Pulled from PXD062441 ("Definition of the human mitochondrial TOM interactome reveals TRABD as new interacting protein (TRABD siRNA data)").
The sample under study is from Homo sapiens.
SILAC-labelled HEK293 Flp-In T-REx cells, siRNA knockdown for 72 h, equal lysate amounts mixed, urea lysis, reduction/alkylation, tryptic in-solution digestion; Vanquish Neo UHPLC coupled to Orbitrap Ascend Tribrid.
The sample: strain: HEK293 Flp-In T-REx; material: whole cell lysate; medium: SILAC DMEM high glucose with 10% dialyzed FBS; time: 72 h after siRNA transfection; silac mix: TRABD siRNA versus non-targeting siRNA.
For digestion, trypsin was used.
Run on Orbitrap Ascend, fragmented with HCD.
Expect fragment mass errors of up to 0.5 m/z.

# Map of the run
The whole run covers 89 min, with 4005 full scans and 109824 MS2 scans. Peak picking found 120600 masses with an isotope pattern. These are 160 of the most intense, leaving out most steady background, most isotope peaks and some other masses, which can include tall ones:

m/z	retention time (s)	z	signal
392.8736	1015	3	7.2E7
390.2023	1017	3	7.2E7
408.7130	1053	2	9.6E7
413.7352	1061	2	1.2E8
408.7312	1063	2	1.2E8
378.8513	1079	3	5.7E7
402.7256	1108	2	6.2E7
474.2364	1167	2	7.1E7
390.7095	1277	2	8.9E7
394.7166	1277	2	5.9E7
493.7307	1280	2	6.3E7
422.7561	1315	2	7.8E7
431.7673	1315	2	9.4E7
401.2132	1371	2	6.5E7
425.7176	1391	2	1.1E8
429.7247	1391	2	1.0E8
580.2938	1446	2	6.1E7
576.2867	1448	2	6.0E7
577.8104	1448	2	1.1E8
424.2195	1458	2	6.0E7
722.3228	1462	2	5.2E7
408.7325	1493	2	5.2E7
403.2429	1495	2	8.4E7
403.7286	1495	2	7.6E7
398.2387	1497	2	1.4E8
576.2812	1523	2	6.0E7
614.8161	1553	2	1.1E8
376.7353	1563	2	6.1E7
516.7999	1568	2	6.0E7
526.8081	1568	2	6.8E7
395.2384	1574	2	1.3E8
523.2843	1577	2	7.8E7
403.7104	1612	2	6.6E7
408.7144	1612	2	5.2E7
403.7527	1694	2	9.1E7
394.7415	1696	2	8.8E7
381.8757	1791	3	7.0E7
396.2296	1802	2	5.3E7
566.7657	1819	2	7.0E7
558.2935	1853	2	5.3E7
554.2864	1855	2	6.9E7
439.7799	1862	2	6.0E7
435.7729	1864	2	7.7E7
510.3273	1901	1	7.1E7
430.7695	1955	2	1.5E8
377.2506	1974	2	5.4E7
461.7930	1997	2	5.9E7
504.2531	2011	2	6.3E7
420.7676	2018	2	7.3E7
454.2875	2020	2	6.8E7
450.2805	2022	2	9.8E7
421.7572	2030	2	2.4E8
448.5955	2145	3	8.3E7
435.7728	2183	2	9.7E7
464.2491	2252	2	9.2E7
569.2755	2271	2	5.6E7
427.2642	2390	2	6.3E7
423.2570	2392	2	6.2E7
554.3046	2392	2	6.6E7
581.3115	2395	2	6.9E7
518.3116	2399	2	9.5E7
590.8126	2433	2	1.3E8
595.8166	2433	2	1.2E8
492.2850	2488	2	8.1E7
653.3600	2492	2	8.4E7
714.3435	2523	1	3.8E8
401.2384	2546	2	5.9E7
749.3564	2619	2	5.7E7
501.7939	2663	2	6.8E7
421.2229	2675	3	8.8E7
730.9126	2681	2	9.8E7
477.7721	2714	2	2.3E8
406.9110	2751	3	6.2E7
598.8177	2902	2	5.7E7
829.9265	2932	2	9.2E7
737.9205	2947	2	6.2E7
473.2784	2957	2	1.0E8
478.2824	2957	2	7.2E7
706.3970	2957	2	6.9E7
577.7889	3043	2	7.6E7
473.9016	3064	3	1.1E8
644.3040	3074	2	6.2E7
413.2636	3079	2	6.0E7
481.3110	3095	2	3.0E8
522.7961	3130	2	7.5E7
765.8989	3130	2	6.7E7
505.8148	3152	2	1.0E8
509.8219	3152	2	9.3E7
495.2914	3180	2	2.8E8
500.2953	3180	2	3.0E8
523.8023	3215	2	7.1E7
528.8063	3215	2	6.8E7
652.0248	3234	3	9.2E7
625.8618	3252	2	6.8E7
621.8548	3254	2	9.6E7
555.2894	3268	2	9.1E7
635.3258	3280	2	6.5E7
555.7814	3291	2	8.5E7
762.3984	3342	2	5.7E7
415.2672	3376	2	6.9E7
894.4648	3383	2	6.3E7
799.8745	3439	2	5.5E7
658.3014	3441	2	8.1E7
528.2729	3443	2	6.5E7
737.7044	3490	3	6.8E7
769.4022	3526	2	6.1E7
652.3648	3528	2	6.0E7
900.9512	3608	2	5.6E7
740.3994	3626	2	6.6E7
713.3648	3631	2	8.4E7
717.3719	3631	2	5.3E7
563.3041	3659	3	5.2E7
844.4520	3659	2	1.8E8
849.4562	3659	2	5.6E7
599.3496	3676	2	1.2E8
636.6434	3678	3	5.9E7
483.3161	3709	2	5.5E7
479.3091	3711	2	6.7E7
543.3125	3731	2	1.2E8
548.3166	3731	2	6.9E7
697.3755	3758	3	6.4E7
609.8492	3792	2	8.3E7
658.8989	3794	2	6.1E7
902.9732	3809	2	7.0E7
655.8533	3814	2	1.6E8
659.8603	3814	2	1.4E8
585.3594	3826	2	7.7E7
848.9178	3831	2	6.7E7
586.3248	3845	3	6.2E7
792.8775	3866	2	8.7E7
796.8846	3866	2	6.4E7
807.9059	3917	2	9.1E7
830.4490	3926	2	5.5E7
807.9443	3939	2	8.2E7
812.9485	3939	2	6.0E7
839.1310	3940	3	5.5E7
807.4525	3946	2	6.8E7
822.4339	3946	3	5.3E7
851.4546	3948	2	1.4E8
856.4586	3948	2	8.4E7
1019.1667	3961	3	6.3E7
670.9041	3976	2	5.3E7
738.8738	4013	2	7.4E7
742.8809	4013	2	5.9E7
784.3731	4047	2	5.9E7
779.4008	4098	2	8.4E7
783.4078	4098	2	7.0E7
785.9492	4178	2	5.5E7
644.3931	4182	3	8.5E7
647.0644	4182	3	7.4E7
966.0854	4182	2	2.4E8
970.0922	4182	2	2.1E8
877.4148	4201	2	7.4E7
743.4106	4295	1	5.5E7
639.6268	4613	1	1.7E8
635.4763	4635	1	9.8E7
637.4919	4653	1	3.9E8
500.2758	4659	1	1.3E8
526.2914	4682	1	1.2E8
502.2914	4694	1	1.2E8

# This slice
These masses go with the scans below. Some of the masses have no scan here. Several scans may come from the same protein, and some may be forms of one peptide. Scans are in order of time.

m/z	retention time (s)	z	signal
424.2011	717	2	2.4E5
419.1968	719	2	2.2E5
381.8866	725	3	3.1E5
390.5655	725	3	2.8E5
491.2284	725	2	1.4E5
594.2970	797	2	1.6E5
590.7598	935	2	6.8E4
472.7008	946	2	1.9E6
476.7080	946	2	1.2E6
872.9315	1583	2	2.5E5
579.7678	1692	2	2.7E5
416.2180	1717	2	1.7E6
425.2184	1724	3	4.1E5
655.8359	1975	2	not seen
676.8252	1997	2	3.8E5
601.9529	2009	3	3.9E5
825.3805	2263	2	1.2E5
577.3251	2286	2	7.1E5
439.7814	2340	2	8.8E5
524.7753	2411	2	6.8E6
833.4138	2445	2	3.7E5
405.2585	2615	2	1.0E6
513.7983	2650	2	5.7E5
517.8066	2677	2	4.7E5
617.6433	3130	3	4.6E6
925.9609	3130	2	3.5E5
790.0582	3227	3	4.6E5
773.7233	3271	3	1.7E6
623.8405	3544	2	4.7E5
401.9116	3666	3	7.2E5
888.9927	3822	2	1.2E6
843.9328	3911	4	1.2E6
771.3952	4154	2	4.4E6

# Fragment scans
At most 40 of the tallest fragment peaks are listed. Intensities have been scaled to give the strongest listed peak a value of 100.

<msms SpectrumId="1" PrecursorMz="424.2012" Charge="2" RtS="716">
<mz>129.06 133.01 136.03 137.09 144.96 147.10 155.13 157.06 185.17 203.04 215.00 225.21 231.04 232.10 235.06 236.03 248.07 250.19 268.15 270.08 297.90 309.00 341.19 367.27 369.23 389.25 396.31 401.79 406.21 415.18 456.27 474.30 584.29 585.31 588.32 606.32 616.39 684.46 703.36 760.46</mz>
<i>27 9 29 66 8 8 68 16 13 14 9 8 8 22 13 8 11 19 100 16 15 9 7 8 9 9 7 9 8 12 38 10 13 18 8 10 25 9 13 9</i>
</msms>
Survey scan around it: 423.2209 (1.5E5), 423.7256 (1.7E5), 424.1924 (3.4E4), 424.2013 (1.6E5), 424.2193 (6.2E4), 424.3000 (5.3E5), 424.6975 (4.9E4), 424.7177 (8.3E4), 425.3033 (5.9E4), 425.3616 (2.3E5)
Assignment: SGSC[Carbamidomethyl]SAIR[Label:13C(6)15N(4)]
Reliability: very high
Protein: Ribosomal L1 domain-containing protein 1 (RSL1D1, O76021)
Fragment ions: y1 = 185.17 | y3 = 369.23 | y4 = 456.27 | y5 = 616.39 | y6 = 703.36 | y7 = 760.46 | b2 = 144.96 | b3 = 232.10 | prec-18^2 = 415.18

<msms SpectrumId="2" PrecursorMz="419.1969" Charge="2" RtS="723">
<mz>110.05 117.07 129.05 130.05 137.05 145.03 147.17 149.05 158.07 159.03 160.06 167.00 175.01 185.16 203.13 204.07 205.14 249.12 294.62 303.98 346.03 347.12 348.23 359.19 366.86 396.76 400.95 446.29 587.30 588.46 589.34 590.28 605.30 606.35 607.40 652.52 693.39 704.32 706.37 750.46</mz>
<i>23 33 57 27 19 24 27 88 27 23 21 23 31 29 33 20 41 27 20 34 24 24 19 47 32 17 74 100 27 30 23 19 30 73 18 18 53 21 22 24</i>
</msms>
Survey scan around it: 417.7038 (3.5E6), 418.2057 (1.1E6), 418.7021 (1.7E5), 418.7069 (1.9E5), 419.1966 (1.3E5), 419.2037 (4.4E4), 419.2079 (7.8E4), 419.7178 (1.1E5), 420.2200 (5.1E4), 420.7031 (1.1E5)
Relative to scan 1, the neutral mass is about 10.01 Da lighter. Shared peaks include that scan's b2. Moved by the same mass: that scan's y1 to 175.01, y3 to 359.19, y4 to 446.29, y5 to 606.35, y6 to 693.39.
Assignment: SGSC[Carbamidomethyl]SAIR
Reliability: very high
Protein: Ribosomal L1 domain-containing protein 1 (RSL1D1, O76021)
Fragment ions: y1 = 175.01 | y3 = 359.19 | y4 = 446.29 | y5 = 606.35 | y5^2 = 303.98 | y6 = 693.39 | y7 = 750.46 | b2 = 145.03 | y1-17 = 158.07 | a2 = 117.07 | y5 iso1 = 607.40

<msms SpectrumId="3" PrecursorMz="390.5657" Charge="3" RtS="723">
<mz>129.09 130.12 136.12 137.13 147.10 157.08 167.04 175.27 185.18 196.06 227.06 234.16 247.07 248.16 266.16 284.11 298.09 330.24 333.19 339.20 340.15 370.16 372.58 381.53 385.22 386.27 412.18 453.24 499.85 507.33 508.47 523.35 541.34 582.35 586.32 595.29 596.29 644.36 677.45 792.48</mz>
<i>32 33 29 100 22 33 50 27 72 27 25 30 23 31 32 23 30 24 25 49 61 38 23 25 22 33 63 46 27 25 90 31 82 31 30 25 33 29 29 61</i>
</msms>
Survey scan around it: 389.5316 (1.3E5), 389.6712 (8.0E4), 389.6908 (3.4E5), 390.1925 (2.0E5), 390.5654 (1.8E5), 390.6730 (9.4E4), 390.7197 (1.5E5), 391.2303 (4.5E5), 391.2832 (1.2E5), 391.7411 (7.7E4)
Assignment: K[Label:13C(6)15N(2)]QLDK[Label:13C(6)15N(2)]EQVR[Label:13C(6)15N(4)]
Reliability: very high
Protein: Ribosomal L1 domain-containing protein 1 (RSL1D1, O76021)
Fragment ions: y1 = 185.18 | y2 = 284.11 | y3 = 412.18 | y4 = 541.34 | y5 = 677.45 | y5^2 = 339.20 | y6 = 792.48 | y7^2 = 453.24 | y5-18^2 = 330.24 | b4^2 or b2-18 = 247.07

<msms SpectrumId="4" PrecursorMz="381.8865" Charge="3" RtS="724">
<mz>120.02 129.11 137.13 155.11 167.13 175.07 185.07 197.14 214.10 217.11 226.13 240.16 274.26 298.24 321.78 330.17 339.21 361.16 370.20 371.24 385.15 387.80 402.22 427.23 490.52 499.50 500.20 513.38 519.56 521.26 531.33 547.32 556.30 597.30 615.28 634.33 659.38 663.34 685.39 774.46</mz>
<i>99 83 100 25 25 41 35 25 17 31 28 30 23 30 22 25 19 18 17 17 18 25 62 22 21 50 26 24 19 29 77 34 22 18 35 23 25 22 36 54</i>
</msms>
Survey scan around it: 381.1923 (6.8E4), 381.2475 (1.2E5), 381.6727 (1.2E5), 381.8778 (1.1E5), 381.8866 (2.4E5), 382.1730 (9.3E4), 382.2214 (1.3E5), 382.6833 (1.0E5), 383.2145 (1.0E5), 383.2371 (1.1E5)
Assignment: KQLDKEQVR
Reliability: very high
Protein: Ribosomal L1 domain-containing protein 1 (RSL1D1, O76021)
Fragment ions: y1 = 175.07 | y2 = 274.26 | y3 = 402.22 | y4 = 531.33 | y5 = 659.38 | y5^2 = 330.17 | y6 = 774.46 | y6^2 = 387.80 | y8^3 = 339.21 | b2^2 = 129.11 | b3 = 370.20 | b2-17 = 240.16 | b5-18^2 = 298.24 | b7-17^2 or b7-18^2 = 427.23

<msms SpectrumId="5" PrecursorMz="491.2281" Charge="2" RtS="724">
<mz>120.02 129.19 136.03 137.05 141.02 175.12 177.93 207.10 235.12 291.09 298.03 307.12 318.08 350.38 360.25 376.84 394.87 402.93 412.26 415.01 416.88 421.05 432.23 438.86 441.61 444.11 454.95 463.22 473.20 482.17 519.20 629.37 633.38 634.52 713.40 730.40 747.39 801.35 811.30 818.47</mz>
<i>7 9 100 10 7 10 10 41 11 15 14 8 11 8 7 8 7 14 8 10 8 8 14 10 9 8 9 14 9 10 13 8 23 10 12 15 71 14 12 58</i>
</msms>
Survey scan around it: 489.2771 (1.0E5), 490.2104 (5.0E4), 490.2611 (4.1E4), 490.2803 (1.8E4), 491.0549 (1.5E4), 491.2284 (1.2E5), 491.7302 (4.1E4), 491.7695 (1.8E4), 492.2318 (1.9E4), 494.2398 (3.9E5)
Assignment: YANNSNYK[Label:13C(6)15N(2)]
Reliability: very high
Protein: Protein mago nashi homolog 2 (MAGOHB, Q96A72) (or a close relative)
Fragment ions: y2 = 318.08 | y3 = 432.23 | y4 = 519.20 | y5 = 633.38 | y6 = 747.39 | y7 = 818.47 | b2 = 235.12 | b4 = 463.22 | y7-17 = 801.35 | a2 = 207.10 | prec-18^2 = 482.17 | y5 iso1 = 634.52

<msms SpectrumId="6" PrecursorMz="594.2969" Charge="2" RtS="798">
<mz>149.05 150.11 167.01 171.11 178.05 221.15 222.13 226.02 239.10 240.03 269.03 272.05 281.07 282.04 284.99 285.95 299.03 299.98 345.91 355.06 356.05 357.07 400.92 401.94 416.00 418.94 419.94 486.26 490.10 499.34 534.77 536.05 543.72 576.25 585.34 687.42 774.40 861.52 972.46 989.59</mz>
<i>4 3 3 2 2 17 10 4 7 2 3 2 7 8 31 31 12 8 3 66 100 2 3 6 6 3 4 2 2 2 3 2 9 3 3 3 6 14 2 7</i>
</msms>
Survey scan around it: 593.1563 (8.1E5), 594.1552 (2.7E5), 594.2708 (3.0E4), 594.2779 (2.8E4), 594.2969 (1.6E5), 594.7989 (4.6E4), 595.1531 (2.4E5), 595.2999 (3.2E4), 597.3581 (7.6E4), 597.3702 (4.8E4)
Assignment: TPQSSTSSVQR[Label:13C(6)15N(4)]
Reliability: very high
Protein: Sex comb on midleg-like protein 2 (SCML2, Q9UQR0)
Fragment ions: y4 = 499.34 | y6 = 687.42 | y7 = 774.40 | y8 = 861.52 | y9 = 989.59 | y10^2 = 543.72 | y5-18^2 = 284.99 | y9-17 = 972.46 | a2 = 171.11 | a3 = 299.03

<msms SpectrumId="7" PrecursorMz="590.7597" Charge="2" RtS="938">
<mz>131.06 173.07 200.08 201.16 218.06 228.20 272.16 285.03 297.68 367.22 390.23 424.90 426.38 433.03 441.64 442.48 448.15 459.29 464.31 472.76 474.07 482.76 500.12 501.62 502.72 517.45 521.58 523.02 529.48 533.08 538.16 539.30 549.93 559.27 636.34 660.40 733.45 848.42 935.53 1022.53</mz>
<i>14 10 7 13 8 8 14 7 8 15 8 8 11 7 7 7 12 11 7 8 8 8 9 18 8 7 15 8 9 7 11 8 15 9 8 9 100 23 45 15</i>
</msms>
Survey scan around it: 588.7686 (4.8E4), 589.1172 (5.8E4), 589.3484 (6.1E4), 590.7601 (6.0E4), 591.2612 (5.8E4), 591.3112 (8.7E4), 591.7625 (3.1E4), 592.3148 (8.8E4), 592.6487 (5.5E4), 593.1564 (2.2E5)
Assignment: EEM[Oxidation]VLDDSAR
Reliability: moderate
Protein: Sarcoplasmic/endoplasmic reticulum calcium ATPase 1 (ATP2A1, O14983), if the peptide is right
Fragment ions: y4 = 448.15 | b6 = 733.45 | b7 = 848.42 | b8 = 935.53 | y2-18 = 228.20 | y9-18^2 = 517.45

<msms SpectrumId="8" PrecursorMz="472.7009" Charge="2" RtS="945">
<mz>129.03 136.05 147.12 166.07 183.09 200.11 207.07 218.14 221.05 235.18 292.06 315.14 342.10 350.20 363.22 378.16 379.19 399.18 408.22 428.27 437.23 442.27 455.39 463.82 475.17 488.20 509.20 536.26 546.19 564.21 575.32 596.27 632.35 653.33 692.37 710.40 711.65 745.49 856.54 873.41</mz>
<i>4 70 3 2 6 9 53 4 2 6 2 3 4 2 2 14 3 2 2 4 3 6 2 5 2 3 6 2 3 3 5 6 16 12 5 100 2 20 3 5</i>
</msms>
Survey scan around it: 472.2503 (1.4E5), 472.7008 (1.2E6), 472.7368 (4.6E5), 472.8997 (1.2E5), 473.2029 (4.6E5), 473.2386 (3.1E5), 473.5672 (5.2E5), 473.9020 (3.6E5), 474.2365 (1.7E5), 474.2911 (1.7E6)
Assignment: AYGGSMC[Carbamidomethyl]AK
Reliability: very high
Protein: Large ribosomal subunit protein eL34 (RPL34, P49207)
Fragment ions: y1 = 147.12 | y2 = 218.14 | y3 = 378.16 | y4 = 509.20 | y5 = 596.27 | y6 = 653.33 | y7 = 710.40 | y8 = 873.41 | y8^2 = 437.23 | b2 = 235.18 | b3 = 292.06 | y1-18 = 129.03 | y2-18 = 200.11 | y7-18 = 692.37 | a2 = 207.07 | a5 = 408.22 | prec-18^2 = 463.82 | Imm-Y = 136.05 | y3 iso1 = 379.19

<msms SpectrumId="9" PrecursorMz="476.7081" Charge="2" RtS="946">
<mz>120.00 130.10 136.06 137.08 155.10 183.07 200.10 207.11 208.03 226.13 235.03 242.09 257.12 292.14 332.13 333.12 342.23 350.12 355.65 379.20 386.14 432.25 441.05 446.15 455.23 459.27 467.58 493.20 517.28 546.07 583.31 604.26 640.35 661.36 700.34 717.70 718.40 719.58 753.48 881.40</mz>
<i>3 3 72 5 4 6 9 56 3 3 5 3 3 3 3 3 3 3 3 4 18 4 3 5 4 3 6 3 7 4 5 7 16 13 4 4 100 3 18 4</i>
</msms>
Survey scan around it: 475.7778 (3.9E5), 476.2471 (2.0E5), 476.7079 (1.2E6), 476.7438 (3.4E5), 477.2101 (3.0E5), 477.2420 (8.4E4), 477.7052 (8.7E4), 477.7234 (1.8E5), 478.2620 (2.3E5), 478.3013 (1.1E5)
Compared with scan 8, this peptide measures about 8.01 Da heavier. Shared peaks include scan 8's b2 and b3. Moved by the same mass: that scan's y1 to 155.10, y2 to 226.13, y3 to 386.14, y4 to 517.28, y5 to 604.26.
Assignment: AYGGSMC[Carbamidomethyl]AK[Label:13C(6)15N(2)]
Reliability: very high
Protein: Large ribosomal subunit protein eL34 (RPL34, P49207)
Fragment ions: y1 = 155.10 | y2 = 226.13 | y3 = 386.14 | y4 = 517.28 | y5 = 604.26 | y6 = 661.36 | y7 = 718.40 | y8 = 881.40 | b2 = 235.03 | b3 = 292.14 | y7-18 = 700.34 | a2 = 207.11 | Imm-Y = 136.06 | y7 iso1 = 719.58

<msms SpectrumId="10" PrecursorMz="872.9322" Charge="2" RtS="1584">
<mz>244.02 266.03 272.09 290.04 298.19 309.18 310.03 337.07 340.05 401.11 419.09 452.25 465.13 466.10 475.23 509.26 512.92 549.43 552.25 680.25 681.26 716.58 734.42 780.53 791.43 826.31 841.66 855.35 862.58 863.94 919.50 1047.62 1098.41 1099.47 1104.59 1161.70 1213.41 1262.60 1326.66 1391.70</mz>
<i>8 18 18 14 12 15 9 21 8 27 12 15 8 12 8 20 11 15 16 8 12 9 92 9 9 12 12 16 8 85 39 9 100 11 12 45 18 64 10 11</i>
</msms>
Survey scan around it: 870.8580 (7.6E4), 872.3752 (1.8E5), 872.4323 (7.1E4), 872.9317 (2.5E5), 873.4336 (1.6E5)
Assignment: QGPAETGGQGQPQGPGLR[Label:13C(6)15N(4)]
Reliability: very high
Protein: Protein SCO2 homolog, mitochondrial (SCO2, O43819)
Fragment ions: y2 = 298.19 | y4 = 452.25 | y5 = 509.26 | y7 = 734.42 | y8 = 862.58 | y9 = 919.50 | y10 = 1047.62 | y11 = 1104.59 | y12 = 1161.70 | y13 = 1262.60 | y14 = 1391.70 | y16^2 = 780.53 | b9 = 826.31 | b3-17 = 266.03 | b4-17 = 337.07 | b5-18 = 465.13 | b5-17 = 466.10 | b8-18 = 680.25 | b8-17 = 681.26 | a10 = 855.35 | prec-18^2 = 863.94

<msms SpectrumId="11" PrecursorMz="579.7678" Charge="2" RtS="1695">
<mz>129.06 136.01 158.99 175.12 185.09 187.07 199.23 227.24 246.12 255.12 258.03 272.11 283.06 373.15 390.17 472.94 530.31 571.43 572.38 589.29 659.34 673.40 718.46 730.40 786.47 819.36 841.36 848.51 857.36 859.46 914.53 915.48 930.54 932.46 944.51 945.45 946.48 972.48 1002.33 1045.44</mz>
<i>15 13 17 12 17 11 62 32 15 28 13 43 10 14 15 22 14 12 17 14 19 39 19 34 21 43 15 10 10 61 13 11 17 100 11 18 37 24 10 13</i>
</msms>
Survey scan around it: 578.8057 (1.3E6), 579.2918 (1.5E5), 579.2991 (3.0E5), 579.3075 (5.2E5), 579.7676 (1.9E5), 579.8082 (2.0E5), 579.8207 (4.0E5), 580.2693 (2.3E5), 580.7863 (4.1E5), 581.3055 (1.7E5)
Assignment: WLEASEEER[Label:13C(6)15N(4)]
Reliability: very high
Protein: Ribosome biogenesis protein BOP1 (BOP1, Q14137)
Fragment ions: y1 = 185.09 | y4 = 572.38 | y5 = 659.34 | y6 = 730.40 | y7 = 859.46 | y8 = 972.48 | y7-18 = 841.36 | a2 = 272.11

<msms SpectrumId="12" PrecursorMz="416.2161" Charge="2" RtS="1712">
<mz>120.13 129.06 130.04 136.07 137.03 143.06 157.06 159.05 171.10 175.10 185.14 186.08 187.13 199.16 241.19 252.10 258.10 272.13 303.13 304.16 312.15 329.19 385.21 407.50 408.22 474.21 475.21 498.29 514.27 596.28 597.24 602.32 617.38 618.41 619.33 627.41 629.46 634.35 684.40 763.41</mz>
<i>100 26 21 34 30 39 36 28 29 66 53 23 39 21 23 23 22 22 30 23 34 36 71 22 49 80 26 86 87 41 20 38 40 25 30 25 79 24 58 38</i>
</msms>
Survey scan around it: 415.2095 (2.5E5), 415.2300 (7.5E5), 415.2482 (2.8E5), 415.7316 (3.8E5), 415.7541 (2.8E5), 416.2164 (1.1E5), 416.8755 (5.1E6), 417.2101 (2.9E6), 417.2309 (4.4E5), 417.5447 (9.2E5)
Assignment: SDMLLSR[Label:13C(6)15N(4)]
Reliability: very high
Protein: Protein NipSnap homolog 2 (NIPSNAP2, O75323)
Fragment ions: y1 = 185.14 | y2 = 272.13 | y3 = 385.21 | y4 = 498.29 | y5 = 629.46 | a2 = 175.10 | prec-18^2 = 407.50

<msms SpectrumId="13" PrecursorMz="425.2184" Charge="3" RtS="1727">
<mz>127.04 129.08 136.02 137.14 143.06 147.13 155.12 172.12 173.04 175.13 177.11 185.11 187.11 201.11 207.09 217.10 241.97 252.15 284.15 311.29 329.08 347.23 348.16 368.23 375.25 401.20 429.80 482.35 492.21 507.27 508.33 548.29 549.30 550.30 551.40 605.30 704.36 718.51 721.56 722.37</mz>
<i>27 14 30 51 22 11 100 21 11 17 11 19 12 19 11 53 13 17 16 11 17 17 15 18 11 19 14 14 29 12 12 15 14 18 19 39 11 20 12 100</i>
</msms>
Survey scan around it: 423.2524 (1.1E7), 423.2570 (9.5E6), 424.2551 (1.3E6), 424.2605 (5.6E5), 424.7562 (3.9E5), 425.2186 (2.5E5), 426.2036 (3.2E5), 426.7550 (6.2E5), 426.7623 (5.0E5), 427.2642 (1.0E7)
Assignment: NGPFK[Label:13C(6)15N(2)]PNYYR[Label:13C(6)15N(4)]
Reliability: very high
Protein: S-adenosylhomocysteine hydrolase-like protein 1 (AHCYL1, O43865) (or a close relative)
Fragment ions: y1 = 185.11 | y5 = 722.37 | y6^2 = 429.80 | b2 = 172.12 | b2-17 = 155.12 | b3-17 = 252.15 | Imm-Y = 136.02

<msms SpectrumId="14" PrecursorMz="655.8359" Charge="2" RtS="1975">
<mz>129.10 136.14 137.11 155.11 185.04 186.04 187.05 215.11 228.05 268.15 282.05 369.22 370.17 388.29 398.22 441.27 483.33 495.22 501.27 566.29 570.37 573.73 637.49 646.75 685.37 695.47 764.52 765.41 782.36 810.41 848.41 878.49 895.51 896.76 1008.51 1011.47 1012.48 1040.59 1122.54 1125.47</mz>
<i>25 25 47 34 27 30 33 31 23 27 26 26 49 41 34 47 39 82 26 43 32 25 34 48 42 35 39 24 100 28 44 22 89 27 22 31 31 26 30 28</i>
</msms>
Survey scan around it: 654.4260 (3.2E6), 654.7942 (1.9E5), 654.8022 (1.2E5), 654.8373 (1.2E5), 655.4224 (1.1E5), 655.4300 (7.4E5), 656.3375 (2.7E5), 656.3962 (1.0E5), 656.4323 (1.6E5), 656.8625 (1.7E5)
Assignment: TSGGLLSEAPNEK[Label:13C(6)15N(2)]
Reliability: very high
Protein: Ribosome biogenesis protein NOP53 (NOP53, Q9NZM5)
Fragment ions: y1 = 155.11 | y3 = 398.22 | y4 = 495.22 | y5 = 566.29 | y6 = 695.47 | y7 = 782.36 | y8 = 895.51 | y9 = 1008.51 | y11 = 1122.54 | y1-18 = 137.11 | y8-17 = 878.49 | b3-18 = 228.05 | a6 = 501.27 | prec-18^2 = 646.75

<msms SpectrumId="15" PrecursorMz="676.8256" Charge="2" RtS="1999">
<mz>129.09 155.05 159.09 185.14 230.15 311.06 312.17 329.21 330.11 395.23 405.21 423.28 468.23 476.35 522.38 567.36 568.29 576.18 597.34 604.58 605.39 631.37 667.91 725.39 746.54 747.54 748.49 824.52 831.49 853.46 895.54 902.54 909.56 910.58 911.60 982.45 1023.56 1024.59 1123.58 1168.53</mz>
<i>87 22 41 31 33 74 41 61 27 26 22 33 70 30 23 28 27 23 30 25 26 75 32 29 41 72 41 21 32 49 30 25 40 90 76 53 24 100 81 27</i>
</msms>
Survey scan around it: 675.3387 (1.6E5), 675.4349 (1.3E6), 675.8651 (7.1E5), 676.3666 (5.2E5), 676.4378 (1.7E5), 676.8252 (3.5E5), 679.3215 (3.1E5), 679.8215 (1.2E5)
Assignment: LAWEQQEPGER[Label:13C(6)15N(4)]
Reliability: very high
Protein: Ribosome biogenesis protein BOP1 (BOP1, Q14137)
Fragment ions: y4 = 468.23 | y5 = 597.34 | y6 = 725.39 | y7 = 853.46 | y8 = 982.45 | y1 or b2 = 185.14 | y9 or b10 = 1168.53 | prec-18^2 = 667.91 | Imm-W = 159.09

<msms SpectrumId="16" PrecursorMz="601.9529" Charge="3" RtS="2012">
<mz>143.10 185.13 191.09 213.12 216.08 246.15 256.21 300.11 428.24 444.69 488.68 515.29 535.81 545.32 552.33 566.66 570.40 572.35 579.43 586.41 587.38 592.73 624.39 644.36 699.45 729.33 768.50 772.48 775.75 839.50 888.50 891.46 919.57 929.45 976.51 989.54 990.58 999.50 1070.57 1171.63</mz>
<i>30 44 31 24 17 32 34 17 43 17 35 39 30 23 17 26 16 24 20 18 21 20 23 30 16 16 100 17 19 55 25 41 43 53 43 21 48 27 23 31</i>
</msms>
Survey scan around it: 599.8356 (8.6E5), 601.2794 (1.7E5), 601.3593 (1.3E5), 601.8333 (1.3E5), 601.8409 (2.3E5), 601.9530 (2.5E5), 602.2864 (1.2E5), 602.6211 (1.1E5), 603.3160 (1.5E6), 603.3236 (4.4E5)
Assignment: AFQNTATAC[Carbamidomethyl]APVSHYR[Label:13C(6)15N(4)]
Reliability: very high
Protein: Phosphorylated adapter RNA export protein (PHAX, Q9H814)
Fragment ions: y1 = 185.13 | y4 = 572.35 | y6 = 768.50 | y7 = 839.50 | y8 = 999.50 | y9 = 1070.57 | y9^2 = 535.81 | y10 = 1171.63 | y10^2 = 586.41 | b5-17 = 545.32 | a2 = 191.09 | y13^2 or b14^2 = 729.33

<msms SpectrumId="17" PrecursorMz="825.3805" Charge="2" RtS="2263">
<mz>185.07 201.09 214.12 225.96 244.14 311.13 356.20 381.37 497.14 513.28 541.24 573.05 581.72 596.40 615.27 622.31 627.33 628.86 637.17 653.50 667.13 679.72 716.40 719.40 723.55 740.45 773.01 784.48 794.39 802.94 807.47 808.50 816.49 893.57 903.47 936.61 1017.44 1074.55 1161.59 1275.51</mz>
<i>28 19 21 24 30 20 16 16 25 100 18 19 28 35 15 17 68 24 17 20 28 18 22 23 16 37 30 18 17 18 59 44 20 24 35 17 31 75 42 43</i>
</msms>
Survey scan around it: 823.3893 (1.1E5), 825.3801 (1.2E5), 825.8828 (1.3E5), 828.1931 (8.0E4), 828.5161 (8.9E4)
Assignment: SSSLNSGNYLNPAC[Carbamidomethyl]R[Label:13C(6)15N(4)]
Reliability: very high
Protein: Sex comb on midleg-like protein 2 (SCML2, Q9UQR0)
Fragment ions: y1 = 185.07 | y4 = 513.28 | y5 = 627.33 | y6 = 740.45 | y7 = 903.47 | y8 = 1017.44 | y9 = 1074.55 | y10 = 1161.59 | y11 = 1275.51 | y14-18^2 = 773.01 | b3-18 = 244.14 | b7-18 = 615.27 | a8 = 719.40 | prec-18^2 = 816.49

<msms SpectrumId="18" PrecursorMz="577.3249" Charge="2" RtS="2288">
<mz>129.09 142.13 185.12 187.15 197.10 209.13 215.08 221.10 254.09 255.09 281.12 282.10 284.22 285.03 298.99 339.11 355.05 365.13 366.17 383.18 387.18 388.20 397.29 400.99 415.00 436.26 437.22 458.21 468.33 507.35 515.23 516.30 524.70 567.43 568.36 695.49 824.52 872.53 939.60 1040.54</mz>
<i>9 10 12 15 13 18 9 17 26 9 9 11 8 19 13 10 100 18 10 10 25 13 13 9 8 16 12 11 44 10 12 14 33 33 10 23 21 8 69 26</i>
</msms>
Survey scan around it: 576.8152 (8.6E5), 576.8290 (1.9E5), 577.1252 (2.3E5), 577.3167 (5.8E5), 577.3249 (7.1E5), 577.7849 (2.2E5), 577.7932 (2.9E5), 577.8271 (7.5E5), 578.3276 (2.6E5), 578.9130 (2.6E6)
Assignment: LTDEQVALVR[Label:13C(6)15N(4)]
Reliability: very high
Protein: Ribosome biogenesis protein BOP1 (BOP1, Q14137)
Fragment ions: y1 = 185.12 | y2 = 284.22 | y3 = 397.29 | y4 = 468.33 | y5 = 567.43 | y6 = 695.49 | y7 = 824.52 | y8 = 939.60 | y9 = 1040.54 | b2 = 215.08 | b2-18 = 197.10 | a2 = 187.15

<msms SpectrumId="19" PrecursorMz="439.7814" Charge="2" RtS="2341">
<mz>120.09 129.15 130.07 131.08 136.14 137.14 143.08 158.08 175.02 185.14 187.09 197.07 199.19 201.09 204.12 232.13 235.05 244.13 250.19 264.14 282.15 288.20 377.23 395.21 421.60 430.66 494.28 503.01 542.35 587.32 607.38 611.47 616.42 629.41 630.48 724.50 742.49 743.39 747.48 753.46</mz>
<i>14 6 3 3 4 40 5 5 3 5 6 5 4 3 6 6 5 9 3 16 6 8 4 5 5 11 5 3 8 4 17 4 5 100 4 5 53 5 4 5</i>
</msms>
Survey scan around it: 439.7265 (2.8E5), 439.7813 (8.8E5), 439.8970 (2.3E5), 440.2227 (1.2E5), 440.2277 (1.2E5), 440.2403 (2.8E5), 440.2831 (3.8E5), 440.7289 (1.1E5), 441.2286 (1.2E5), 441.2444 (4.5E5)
Assignment: K[Label:13C(6)15N(2)]LSFLPR[Label:13C(6)15N(4)]
Reliability: very high
Protein: Ribosome biogenesis protein BOP1 (BOP1, Q14137)
Fragment ions: y1 = 185.14 | y2 = 282.15 | y3 = 395.21 | y4 = 542.35 | y5 = 629.41 | y6 = 742.49 | b2 = 250.19 | y2-18 = 264.14 | y3-18 = 377.23 | y5-18 = 611.47 | y6-18 = 724.50 | b2-18 = 232.13 | prec-18^2 = 430.66 | Imm-F = 120.09 | y5 iso1 = 630.48 | y6 iso1 = 743.39

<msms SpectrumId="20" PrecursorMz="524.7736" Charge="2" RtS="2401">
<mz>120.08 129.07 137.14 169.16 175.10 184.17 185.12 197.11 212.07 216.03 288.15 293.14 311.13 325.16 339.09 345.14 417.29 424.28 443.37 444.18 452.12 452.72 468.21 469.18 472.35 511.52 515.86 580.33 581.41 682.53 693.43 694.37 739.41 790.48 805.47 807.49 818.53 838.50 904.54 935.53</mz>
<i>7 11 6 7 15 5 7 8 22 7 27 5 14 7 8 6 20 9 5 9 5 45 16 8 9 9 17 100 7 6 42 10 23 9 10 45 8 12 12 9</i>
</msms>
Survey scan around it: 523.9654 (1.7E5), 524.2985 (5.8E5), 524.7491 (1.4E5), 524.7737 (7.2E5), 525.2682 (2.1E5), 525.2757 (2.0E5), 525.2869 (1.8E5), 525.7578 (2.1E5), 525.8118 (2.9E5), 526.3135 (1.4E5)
Assignment: SGPNIYELR
Reliability: very high
Protein: Protein NipSnap homolog 2 (NIPSNAP2, O75323)
Fragment ions: y1 = 175.10 | y2 = 288.15 | y3 = 417.29 | y4 = 580.33 | y5 = 693.43 | y6 = 807.49 | y7 = 904.54 | y7^2 = 452.72 | y6-17 = 790.48 | y8-18^2 = 472.35 | b4-17 = 339.09 | b5-17 = 452.12 | prec-18^2 = 515.86 | y4 iso1 = 581.41 | y5 iso1 = 694.37

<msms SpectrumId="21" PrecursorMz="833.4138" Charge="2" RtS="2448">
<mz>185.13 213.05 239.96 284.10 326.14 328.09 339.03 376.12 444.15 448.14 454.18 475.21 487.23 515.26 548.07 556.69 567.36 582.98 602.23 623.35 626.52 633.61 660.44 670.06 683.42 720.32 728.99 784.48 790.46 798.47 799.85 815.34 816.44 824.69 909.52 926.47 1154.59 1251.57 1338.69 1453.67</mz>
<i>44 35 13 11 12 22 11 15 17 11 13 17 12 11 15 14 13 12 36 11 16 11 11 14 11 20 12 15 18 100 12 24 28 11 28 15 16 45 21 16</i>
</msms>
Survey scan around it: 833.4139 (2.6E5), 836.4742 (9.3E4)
Assignment: LVDSPDIQPVGTC[Carbamidomethyl]EK[Label:13C(6)15N(2)]
Reliability: very high
Protein: Sex comb on midleg-like protein 2 (SCML2, Q9UQR0)
Fragment ions: y2 = 284.10 | y3 = 444.15 | y5 = 602.23 | y7 = 798.47 | y8 = 926.47 | y10 = 1154.59 | y11 = 1251.57 | y11^2 = 626.52 | y12 = 1338.69 | y12^2 = 670.06 | y13 = 1453.67 | b2 = 213.05 | b3 = 328.09 | a2 = 185.13 | prec-18^2 = 824.69

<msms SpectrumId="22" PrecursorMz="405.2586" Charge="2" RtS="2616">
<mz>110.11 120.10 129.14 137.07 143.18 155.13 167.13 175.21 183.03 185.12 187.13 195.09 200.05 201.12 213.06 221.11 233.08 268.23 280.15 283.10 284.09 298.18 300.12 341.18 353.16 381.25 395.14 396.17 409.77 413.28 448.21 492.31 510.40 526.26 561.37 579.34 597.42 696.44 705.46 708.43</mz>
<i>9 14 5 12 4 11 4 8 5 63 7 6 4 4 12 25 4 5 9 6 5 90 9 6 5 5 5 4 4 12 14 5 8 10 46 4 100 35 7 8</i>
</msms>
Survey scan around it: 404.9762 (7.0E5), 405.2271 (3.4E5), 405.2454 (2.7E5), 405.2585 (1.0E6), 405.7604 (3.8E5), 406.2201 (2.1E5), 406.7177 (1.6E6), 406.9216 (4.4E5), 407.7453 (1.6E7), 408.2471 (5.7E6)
Assignment: IVALDLR[Label:13C(6)15N(4)]
Reliability: very high
Protein: Protein phosphatase methylesterase 1 (PPME1, Q9Y570)
Fragment ions: y2 = 298.18 | y3 = 413.28 | y4 = 526.26 | y5 = 597.42 | y6 = 696.44 | b2 = 213.06 | y1-18 = 167.13 | y2-18 = 280.15 | y3-18 = 395.14 | y5-18 = 579.34 | b2-18 = 195.09 | y1 or a2 = 185.12

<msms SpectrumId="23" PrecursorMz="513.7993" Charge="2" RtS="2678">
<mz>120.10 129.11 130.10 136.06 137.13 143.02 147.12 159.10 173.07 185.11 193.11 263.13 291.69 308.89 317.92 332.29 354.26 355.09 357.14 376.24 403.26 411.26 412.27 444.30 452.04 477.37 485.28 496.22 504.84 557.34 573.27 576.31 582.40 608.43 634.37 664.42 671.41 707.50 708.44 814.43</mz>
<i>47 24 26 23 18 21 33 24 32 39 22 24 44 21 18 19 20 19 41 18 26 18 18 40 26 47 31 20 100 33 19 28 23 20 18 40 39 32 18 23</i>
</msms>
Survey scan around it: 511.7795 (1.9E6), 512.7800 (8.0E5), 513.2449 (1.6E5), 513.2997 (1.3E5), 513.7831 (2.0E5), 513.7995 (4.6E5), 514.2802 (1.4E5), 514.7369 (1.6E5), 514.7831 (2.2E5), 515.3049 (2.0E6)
Assignment: QGGLNLSPLK
Reliability: very high
Protein: Protein CMSS1 (CMSS1, Q9BQ75)
Fragment ions: y1 = 147.12 | y3 = 357.14 | y4 = 444.30 | y5 = 557.34 | y6 = 671.41 | y1-18 = 129.11 | y1-17 = 130.10 | prec-18^2 = 504.84

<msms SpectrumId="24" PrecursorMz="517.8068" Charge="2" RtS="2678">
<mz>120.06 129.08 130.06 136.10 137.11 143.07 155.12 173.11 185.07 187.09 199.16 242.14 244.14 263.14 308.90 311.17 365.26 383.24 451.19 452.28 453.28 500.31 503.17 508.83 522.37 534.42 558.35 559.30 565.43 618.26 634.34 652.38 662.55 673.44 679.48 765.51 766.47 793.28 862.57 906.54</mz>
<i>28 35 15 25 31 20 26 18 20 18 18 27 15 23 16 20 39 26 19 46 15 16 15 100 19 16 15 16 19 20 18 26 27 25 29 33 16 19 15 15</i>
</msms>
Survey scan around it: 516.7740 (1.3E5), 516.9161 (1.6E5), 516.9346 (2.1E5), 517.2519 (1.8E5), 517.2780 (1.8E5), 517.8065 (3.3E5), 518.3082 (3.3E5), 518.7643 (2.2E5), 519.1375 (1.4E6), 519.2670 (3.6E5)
Against scan 23, this peptide measures about 8.01 Da heavier. Moved by the same mass: that scan's y1 to 155.12, y3 to 365.26, y4 to 452.28, y5 to 565.43, y6 to 679.48.
Assignment: QGGLNLSPLK[Label:13C(6)15N(2)]
Reliability: very high
Protein: Protein CMSS1 (CMSS1, Q9BQ75)
Fragment ions: y1 = 155.12 | y3 = 365.26 | y4 = 452.28 | y5 = 565.43 | y6 = 679.48 | y9 = 906.54 | y1-18 = 137.11 | b7-18 = 652.38 | b9-18 = 862.57 | prec-18^2 = 508.83 | y4 iso1 = 453.28

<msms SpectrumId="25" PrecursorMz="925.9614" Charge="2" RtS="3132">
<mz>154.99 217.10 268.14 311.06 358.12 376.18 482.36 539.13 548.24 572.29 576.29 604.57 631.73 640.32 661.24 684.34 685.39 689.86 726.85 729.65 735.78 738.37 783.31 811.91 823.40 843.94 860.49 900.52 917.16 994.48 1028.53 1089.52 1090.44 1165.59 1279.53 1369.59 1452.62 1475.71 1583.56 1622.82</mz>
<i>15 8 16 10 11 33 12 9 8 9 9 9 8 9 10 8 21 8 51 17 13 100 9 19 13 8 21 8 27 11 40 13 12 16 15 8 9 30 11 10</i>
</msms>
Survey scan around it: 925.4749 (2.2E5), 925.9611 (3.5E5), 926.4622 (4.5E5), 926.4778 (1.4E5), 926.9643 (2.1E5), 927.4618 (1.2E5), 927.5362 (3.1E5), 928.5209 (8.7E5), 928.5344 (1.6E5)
Assignment: MPFPVNHGASSEDTLLK[Label:13C(6)15N(2)]
Reliability: very high
Protein: Ubiquitin carboxyl-terminal hydrolase isozyme L1 (UCHL1, P09936)
Fragment ions: y1 = 154.99 | y2 = 268.14 | y4 = 482.36 | y8 = 900.52 | y10 = 1028.53 | y11 = 1165.59 | y12 = 1279.53 | y12^2 = 640.32 | y13^2 = 689.86 | y14 = 1475.71 | y14^2 = 738.37 | y15 = 1622.82 | y15^2 = 811.91 | y16^2 = 860.49 | b3 = 376.18 | b5 = 572.29 | b7 = 823.40 | b13 = 1369.59 | b13^2 = 685.39 | b14^2 = 735.78 | b3-18 = 358.12 | b14-18 = 1452.62 | b14-18^2 = 726.85 | prec-18^2 = 917.16

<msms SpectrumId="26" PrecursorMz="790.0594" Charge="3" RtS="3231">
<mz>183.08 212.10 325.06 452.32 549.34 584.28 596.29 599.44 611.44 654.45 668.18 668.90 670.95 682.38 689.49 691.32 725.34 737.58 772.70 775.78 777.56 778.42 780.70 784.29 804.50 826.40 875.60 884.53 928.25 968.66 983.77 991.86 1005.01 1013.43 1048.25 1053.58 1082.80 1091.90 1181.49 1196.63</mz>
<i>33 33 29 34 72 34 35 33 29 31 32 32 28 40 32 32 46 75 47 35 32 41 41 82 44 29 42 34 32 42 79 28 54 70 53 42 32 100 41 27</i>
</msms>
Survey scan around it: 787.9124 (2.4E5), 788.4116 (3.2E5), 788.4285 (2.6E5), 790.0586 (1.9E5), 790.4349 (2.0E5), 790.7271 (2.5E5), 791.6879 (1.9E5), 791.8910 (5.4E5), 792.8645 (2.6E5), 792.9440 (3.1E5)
Assignment: QTIGNSC[Carbamidomethyl]GTIGLIH[Carbamidomethyl]AVANNQDK
Reliability: moderate
Protein: Ubiquitin carboxyl-terminal hydrolase isozyme L1 (UCHL1, P09936), if the peptide is right
Fragment ions: y6 = 689.49 | y9 = 1053.58 | y12^2 = 668.90 | y13^2 = 725.34 | y14^2 = 775.78 | y15^2 = 804.50 | y16^2 = 884.53 | y17^2 = 928.25 | y19^2 = 1013.43 | b3-18 = 325.06 | prec-18^3 = 784.29

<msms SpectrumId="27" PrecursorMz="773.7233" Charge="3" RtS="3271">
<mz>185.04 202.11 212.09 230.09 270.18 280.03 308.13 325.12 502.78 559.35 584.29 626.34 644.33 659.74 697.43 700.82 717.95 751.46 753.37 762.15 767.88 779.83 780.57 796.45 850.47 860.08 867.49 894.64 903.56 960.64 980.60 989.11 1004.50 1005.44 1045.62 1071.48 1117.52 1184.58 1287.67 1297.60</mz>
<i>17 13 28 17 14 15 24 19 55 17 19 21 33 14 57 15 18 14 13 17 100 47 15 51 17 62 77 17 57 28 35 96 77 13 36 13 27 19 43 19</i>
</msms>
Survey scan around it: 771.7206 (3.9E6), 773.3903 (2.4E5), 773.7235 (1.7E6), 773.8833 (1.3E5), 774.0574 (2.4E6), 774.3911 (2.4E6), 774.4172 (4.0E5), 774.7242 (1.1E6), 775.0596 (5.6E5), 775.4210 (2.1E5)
Assignment: QTIGNSC[Carbamidomethyl]GTIGLIHAVANNQDK[Label:13C(6)15N(2)]
Reliability: very high
Protein: Ubiquitin carboxyl-terminal hydrolase isozyme L1 (UCHL1, P09936)
Fragment ions: y2 = 270.18 | y5 = 626.34 | y6 = 697.43 | y7 = 796.45 | y8 = 867.49 | y9 = 1004.50 | y9^2 = 502.78 | y10 = 1117.52 | y10^2 = 559.35 | y12 = 1287.67 | y12^2 = 644.33 | y13^2 = 700.82 | y14^2 = 751.46 | y15^2 = 779.83 | y16^2 = 860.08 | y17^2 = 903.56 | y18^2 = 960.64 | y19^2 = 989.11 | y19^3 = 659.74 | y20^2 = 1045.62 | b2 = 230.09 | y8-17 = 850.47 | y17-18^2 = 894.64 | b2-18 = 212.09 | b6-17 = 584.29 | b11-18 = 1071.48 | b12-18 = 1184.58 | b13-18 = 1297.60 | b14-18^2 = 717.95 | b15-18^2 = 753.37 | a2 = 202.11 | prec-18^3 = 767.88 | y9 iso1 = 1005.44

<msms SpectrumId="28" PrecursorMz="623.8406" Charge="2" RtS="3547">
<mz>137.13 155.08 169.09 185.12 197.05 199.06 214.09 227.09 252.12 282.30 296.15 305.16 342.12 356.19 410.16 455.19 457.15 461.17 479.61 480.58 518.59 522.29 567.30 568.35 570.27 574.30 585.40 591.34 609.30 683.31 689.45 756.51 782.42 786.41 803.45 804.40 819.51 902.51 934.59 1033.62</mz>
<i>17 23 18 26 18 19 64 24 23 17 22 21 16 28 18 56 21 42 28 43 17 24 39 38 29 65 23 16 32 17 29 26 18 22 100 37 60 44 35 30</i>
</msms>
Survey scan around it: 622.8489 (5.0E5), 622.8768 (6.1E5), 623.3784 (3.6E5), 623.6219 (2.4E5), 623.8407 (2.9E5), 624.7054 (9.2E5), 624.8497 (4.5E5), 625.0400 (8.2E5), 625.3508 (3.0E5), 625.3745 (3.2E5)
Assignment: VNVDPEDLIPK[Label:13C(6)15N(2)]
Reliability: very high
Protein: Ribosome biogenesis protein BOP1 (BOP1, Q14137)
Fragment ions: y1 = 155.08 | y2 = 252.12 | y7 = 819.51 | y8 = 934.59 | y9 = 1033.62 | y10^2 = 574.30 | b2 = 214.09 | y1-18 = 137.13 | b2-17 = 197.05 | b3-17 = 296.15 | b4-18 = 410.16

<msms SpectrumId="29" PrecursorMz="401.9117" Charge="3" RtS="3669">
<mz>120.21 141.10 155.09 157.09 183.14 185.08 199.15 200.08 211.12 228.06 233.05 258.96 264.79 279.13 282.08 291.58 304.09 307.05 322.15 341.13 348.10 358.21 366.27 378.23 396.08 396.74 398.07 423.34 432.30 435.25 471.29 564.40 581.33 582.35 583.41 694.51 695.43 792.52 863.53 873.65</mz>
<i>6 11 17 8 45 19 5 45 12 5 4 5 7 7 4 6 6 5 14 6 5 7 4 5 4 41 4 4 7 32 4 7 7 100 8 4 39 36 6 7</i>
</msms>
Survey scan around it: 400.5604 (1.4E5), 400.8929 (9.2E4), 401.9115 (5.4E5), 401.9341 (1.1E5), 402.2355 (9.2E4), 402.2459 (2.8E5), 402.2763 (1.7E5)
Assignment: NLIAPIFLHR[Label:13C(6)15N(4)]
Reliability: very high
Protein: Polycomb protein SUZ12 (SUZ12, Q15022)
Fragment ions: y1 = 185.08 | y2 = 322.15 | y3 = 435.25 | y4 = 582.35 | y5 = 695.43 | y6 = 792.52 | y6^2 = 396.74 | y7 = 863.53 | y7^2 = 432.30 | b2 = 228.06 | b3 = 341.13 | y4-18 = 564.40 | b2-17 = 211.12 | a2 = 200.08 | Imm-F = 120.21 | y4 iso1 = 583.41

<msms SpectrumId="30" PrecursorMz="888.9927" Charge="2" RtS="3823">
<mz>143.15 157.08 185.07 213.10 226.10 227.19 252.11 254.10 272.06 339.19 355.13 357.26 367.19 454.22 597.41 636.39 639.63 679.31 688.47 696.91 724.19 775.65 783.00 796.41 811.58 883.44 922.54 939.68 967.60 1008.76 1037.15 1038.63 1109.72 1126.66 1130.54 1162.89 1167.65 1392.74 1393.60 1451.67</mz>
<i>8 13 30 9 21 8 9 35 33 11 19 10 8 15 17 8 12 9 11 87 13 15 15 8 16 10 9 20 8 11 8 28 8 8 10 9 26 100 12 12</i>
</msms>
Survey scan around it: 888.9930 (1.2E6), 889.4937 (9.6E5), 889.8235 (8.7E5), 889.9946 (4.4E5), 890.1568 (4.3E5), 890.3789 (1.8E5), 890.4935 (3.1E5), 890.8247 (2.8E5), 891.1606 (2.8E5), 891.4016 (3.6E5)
Assignment: IASLPQEVQDVSLLEK[Label:13C(6)15N(2)]
Reliability: very high
Protein: Regulation of nuclear pre-mRNA domain-containing protein 1B (RPRD1B, Q9NQG5)
Fragment ions: y5 = 597.41 | y7 = 811.58 | y8 = 939.68 | y9 = 1038.63 | y10 = 1167.65 | y12 = 1392.74 | y12^2 = 696.91 | b2 = 185.07 | b3 = 272.06 | y6-17 = 679.31 | y8-17 = 922.54 | y11-18^2 = 639.63 | b3-18 = 254.10 | b4-18 = 367.19 | a2 = 157.08 | a4 = 357.26 | a5 = 454.22 | y12 iso1 = 1393.60

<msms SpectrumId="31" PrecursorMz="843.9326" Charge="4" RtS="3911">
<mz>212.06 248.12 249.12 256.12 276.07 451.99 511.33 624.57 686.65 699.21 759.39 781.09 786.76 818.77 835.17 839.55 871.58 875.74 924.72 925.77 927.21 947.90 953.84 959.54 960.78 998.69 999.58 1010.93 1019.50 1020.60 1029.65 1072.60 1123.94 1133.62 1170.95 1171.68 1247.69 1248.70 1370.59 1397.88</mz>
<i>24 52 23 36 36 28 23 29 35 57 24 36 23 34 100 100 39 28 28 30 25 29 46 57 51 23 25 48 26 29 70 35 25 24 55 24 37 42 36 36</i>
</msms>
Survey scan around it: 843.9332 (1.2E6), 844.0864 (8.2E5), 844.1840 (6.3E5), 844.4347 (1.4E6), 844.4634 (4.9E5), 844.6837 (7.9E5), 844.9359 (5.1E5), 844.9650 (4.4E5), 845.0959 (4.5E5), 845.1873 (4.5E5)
Against scan 27, this peptide measures about 1053.55 Da heavier. Shifted by that mass, divided by the ion's charge: that scan's y9^2 to 1029.65 (y19^2 here), y12^2 to 1170.95 (y22^2 here), y19^3 to 1010.93 (y29^3 here).
Assignment: QTIGNSC[Carbamidomethyl]GTIGLIHAVANNQDK[Label:13C(6)15N(2)]LGFEDGSVLK[Label:13C(6)15N(2)]
Reliability: high
Protein: Ubiquitin carboxyl-terminal hydrolase isozyme L1 (UCHL1, P09936)
Fragment ions: y5 = 511.33 | y5^2 = 256.12 | y8^2 = 451.99 | y9 = 959.54 | y10 = 1072.60 | y16^2 = 875.74 | y17^2 = 925.77 | y19^2 = 1029.65 | y22^2 = 1170.95 | y22^3 = 781.09 | y25^3 = 871.58 | y27^3 = 953.84 | y29^3 = 1010.93 | y19-18^2 = 1020.60 | y21-18^2 = 1133.62 | b2-18 = 212.06 | prec-18^4 = 839.55

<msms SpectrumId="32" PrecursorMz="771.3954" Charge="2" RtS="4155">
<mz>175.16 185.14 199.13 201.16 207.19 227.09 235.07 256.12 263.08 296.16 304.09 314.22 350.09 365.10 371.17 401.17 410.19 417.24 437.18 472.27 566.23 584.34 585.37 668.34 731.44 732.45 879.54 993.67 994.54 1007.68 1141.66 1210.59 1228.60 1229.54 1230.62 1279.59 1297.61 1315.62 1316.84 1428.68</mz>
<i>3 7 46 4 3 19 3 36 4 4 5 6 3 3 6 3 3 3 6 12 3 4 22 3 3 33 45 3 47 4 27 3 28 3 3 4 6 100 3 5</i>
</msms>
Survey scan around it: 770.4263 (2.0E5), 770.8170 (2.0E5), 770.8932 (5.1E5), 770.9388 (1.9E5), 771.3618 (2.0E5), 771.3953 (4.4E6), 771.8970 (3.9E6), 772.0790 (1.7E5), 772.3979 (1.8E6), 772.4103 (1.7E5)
Assignment: LLSSFDFFLTDAR[Label:13C(6)15N(4)]
Reliability: very high
Protein: Ribosomal L1 domain-containing protein 1 (RSL1D1, O76021)
Fragment ions: y1 = 185.14 | y2 = 256.12 | y3 = 371.17 | y4 = 472.27 | y5 = 585.37 | y6 = 732.45 | y7 = 879.54 | y8 = 994.54 | y9 = 1141.66 | y10 = 1228.60 | y11 = 1315.62 | y12 = 1428.68 | b2 = 227.09 | b3 = 314.22 | b4 = 401.17 | y10-18 = 1210.59 | y11-18 = 1297.61 | b3-18 = 296.16 | a2 = 199.13 | y10 iso1 = 1229.54

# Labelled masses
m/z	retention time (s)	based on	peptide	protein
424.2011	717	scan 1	SGSC[Carbamidomethyl]SAIR[Label:13C(6)15N(4)]	RSL1D1
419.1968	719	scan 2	SGSC[Carbamidomethyl]SAIR	RSL1D1
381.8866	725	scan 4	KQLDKEQVR	RSL1D1
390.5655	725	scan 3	K[Label:13C(6)15N(2)]QLDK[Label:13C(6)15N(2)]EQVR[Label:13C(6)15N(4)]	RSL1D1
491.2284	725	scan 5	YANNSNYK[Label:13C(6)15N(2)]	MAGOHB (or a close relative)
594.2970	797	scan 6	TPQSSTSSVQR[Label:13C(6)15N(4)]	SCML2
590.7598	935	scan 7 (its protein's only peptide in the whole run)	EEM[Oxidation]VLDDSAR (uncertain)	ATP2A1, if the peptide is right (rests on one peptide)
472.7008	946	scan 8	AYGGSMC[Carbamidomethyl]AK	RPL34
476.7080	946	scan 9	AYGGSMC[Carbamidomethyl]AK[Label:13C(6)15N(2)]	RPL34
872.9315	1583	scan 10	QGPAETGGQGQPQGPGLR[Label:13C(6)15N(4)]	SCO2
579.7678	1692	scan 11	WLEASEEER[Label:13C(6)15N(4)]	BOP1
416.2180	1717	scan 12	SDMLLSR[Label:13C(6)15N(4)]	NIPSNAP2
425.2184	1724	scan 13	NGPFK[Label:13C(6)15N(2)]PNYYR[Label:13C(6)15N(4)]	AHCYL1 (or a close relative)
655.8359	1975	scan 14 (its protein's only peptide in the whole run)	TSGGLLSEAPNEK[Label:13C(6)15N(2)]	NOP53 (rests on one peptide)
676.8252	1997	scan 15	LAWEQQEPGER[Label:13C(6)15N(4)]	BOP1
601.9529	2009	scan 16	AFQNTATAC[Carbamidomethyl]APVSHYR[Label:13C(6)15N(4)]	PHAX
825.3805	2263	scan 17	SSSLNSGNYLNPAC[Carbamidomethyl]R[Label:13C(6)15N(4)]	SCML2
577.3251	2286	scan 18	LTDEQVALVR[Label:13C(6)15N(4)]	BOP1
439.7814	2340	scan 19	K[Label:13C(6)15N(2)]LSFLPR[Label:13C(6)15N(4)]	BOP1
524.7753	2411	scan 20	SGPNIYELR	NIPSNAP2
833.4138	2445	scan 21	LVDSPDIQPVGTC[Carbamidomethyl]EK[Label:13C(6)15N(2)]	SCML2
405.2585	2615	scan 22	IVALDLR[Label:13C(6)15N(4)]	PPME1
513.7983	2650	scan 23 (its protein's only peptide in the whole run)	QGGLNLSPLK	CMSS1 (rests on one peptide)
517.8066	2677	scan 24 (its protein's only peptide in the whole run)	QGGLNLSPLK[Label:13C(6)15N(2)]	CMSS1 (rests on one peptide)
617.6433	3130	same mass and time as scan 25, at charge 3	MPFPVNHGASSEDTLLK[Label:13C(6)15N(2)]	UCHL1
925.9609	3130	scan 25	MPFPVNHGASSEDTLLK[Label:13C(6)15N(2)]	UCHL1
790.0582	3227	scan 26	QTIGNSC[Carbamidomethyl]GTIGLIH[Carbamidomethyl]AVANNQDK (uncertain)	UCHL1, if the peptide is right
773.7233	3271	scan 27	QTIGNSC[Carbamidomethyl]GTIGLIHAVANNQDK[Label:13C(6)15N(2)]	UCHL1
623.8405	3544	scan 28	VNVDPEDLIPK[Label:13C(6)15N(2)]	BOP1
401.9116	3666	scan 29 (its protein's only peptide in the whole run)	NLIAPIFLHR[Label:13C(6)15N(4)]	SUZ12 (rests on one peptide)
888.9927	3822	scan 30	IASLPQEVQDVSLLEK[Label:13C(6)15N(2)]	RPRD1B
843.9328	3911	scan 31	QTIGNSC[Carbamidomethyl]GTIGLIHAVANNQDK[Label:13C(6)15N(2)]LGFEDGSVLK[Label:13C(6)15N(2)]	UCHL1
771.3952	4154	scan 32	LLSSFDFFLTDAR[Label:13C(6)15N(4)]	RSL1D1

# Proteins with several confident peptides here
- Scans 1, 2, 3, 4 and 32: 3 peptides of Ribosomal L1 domain-containing protein 1 (RSL1D1, O76021). These scans cover residues 29-37, 148-160 and 208-215 of its 490 residues.
- Scans 6, 17 and 21: 3 peptides of Sex comb on midleg-like protein 2 (SCML2, Q9UQR0). These scans cover residues 20-30, 109-123 and 546-560 of its 700 residues.
- Scans 11, 15, 18, 19 and 28: 5 peptides of Ribosome biogenesis protein BOP1 (BOP1, Q14137). These scans cover residues 196-205, 328-345, 381-391 and 515-523 of its 746 residues.
- Scans 12 and 20: 2 peptides of Protein NipSnap homolog 2 (NIPSNAP2, O75323). These scans cover residues 158-164 and 182-190 of its 286 residues.
- Scans 25, 27 and 31: 3 peptides of Ubiquitin carboxyl-terminal hydrolase isozyme L1 (UCHL1, P09936). These scans cover residues 84-115 and 179-195 of its 223 residues. Scan 26 may belong here too.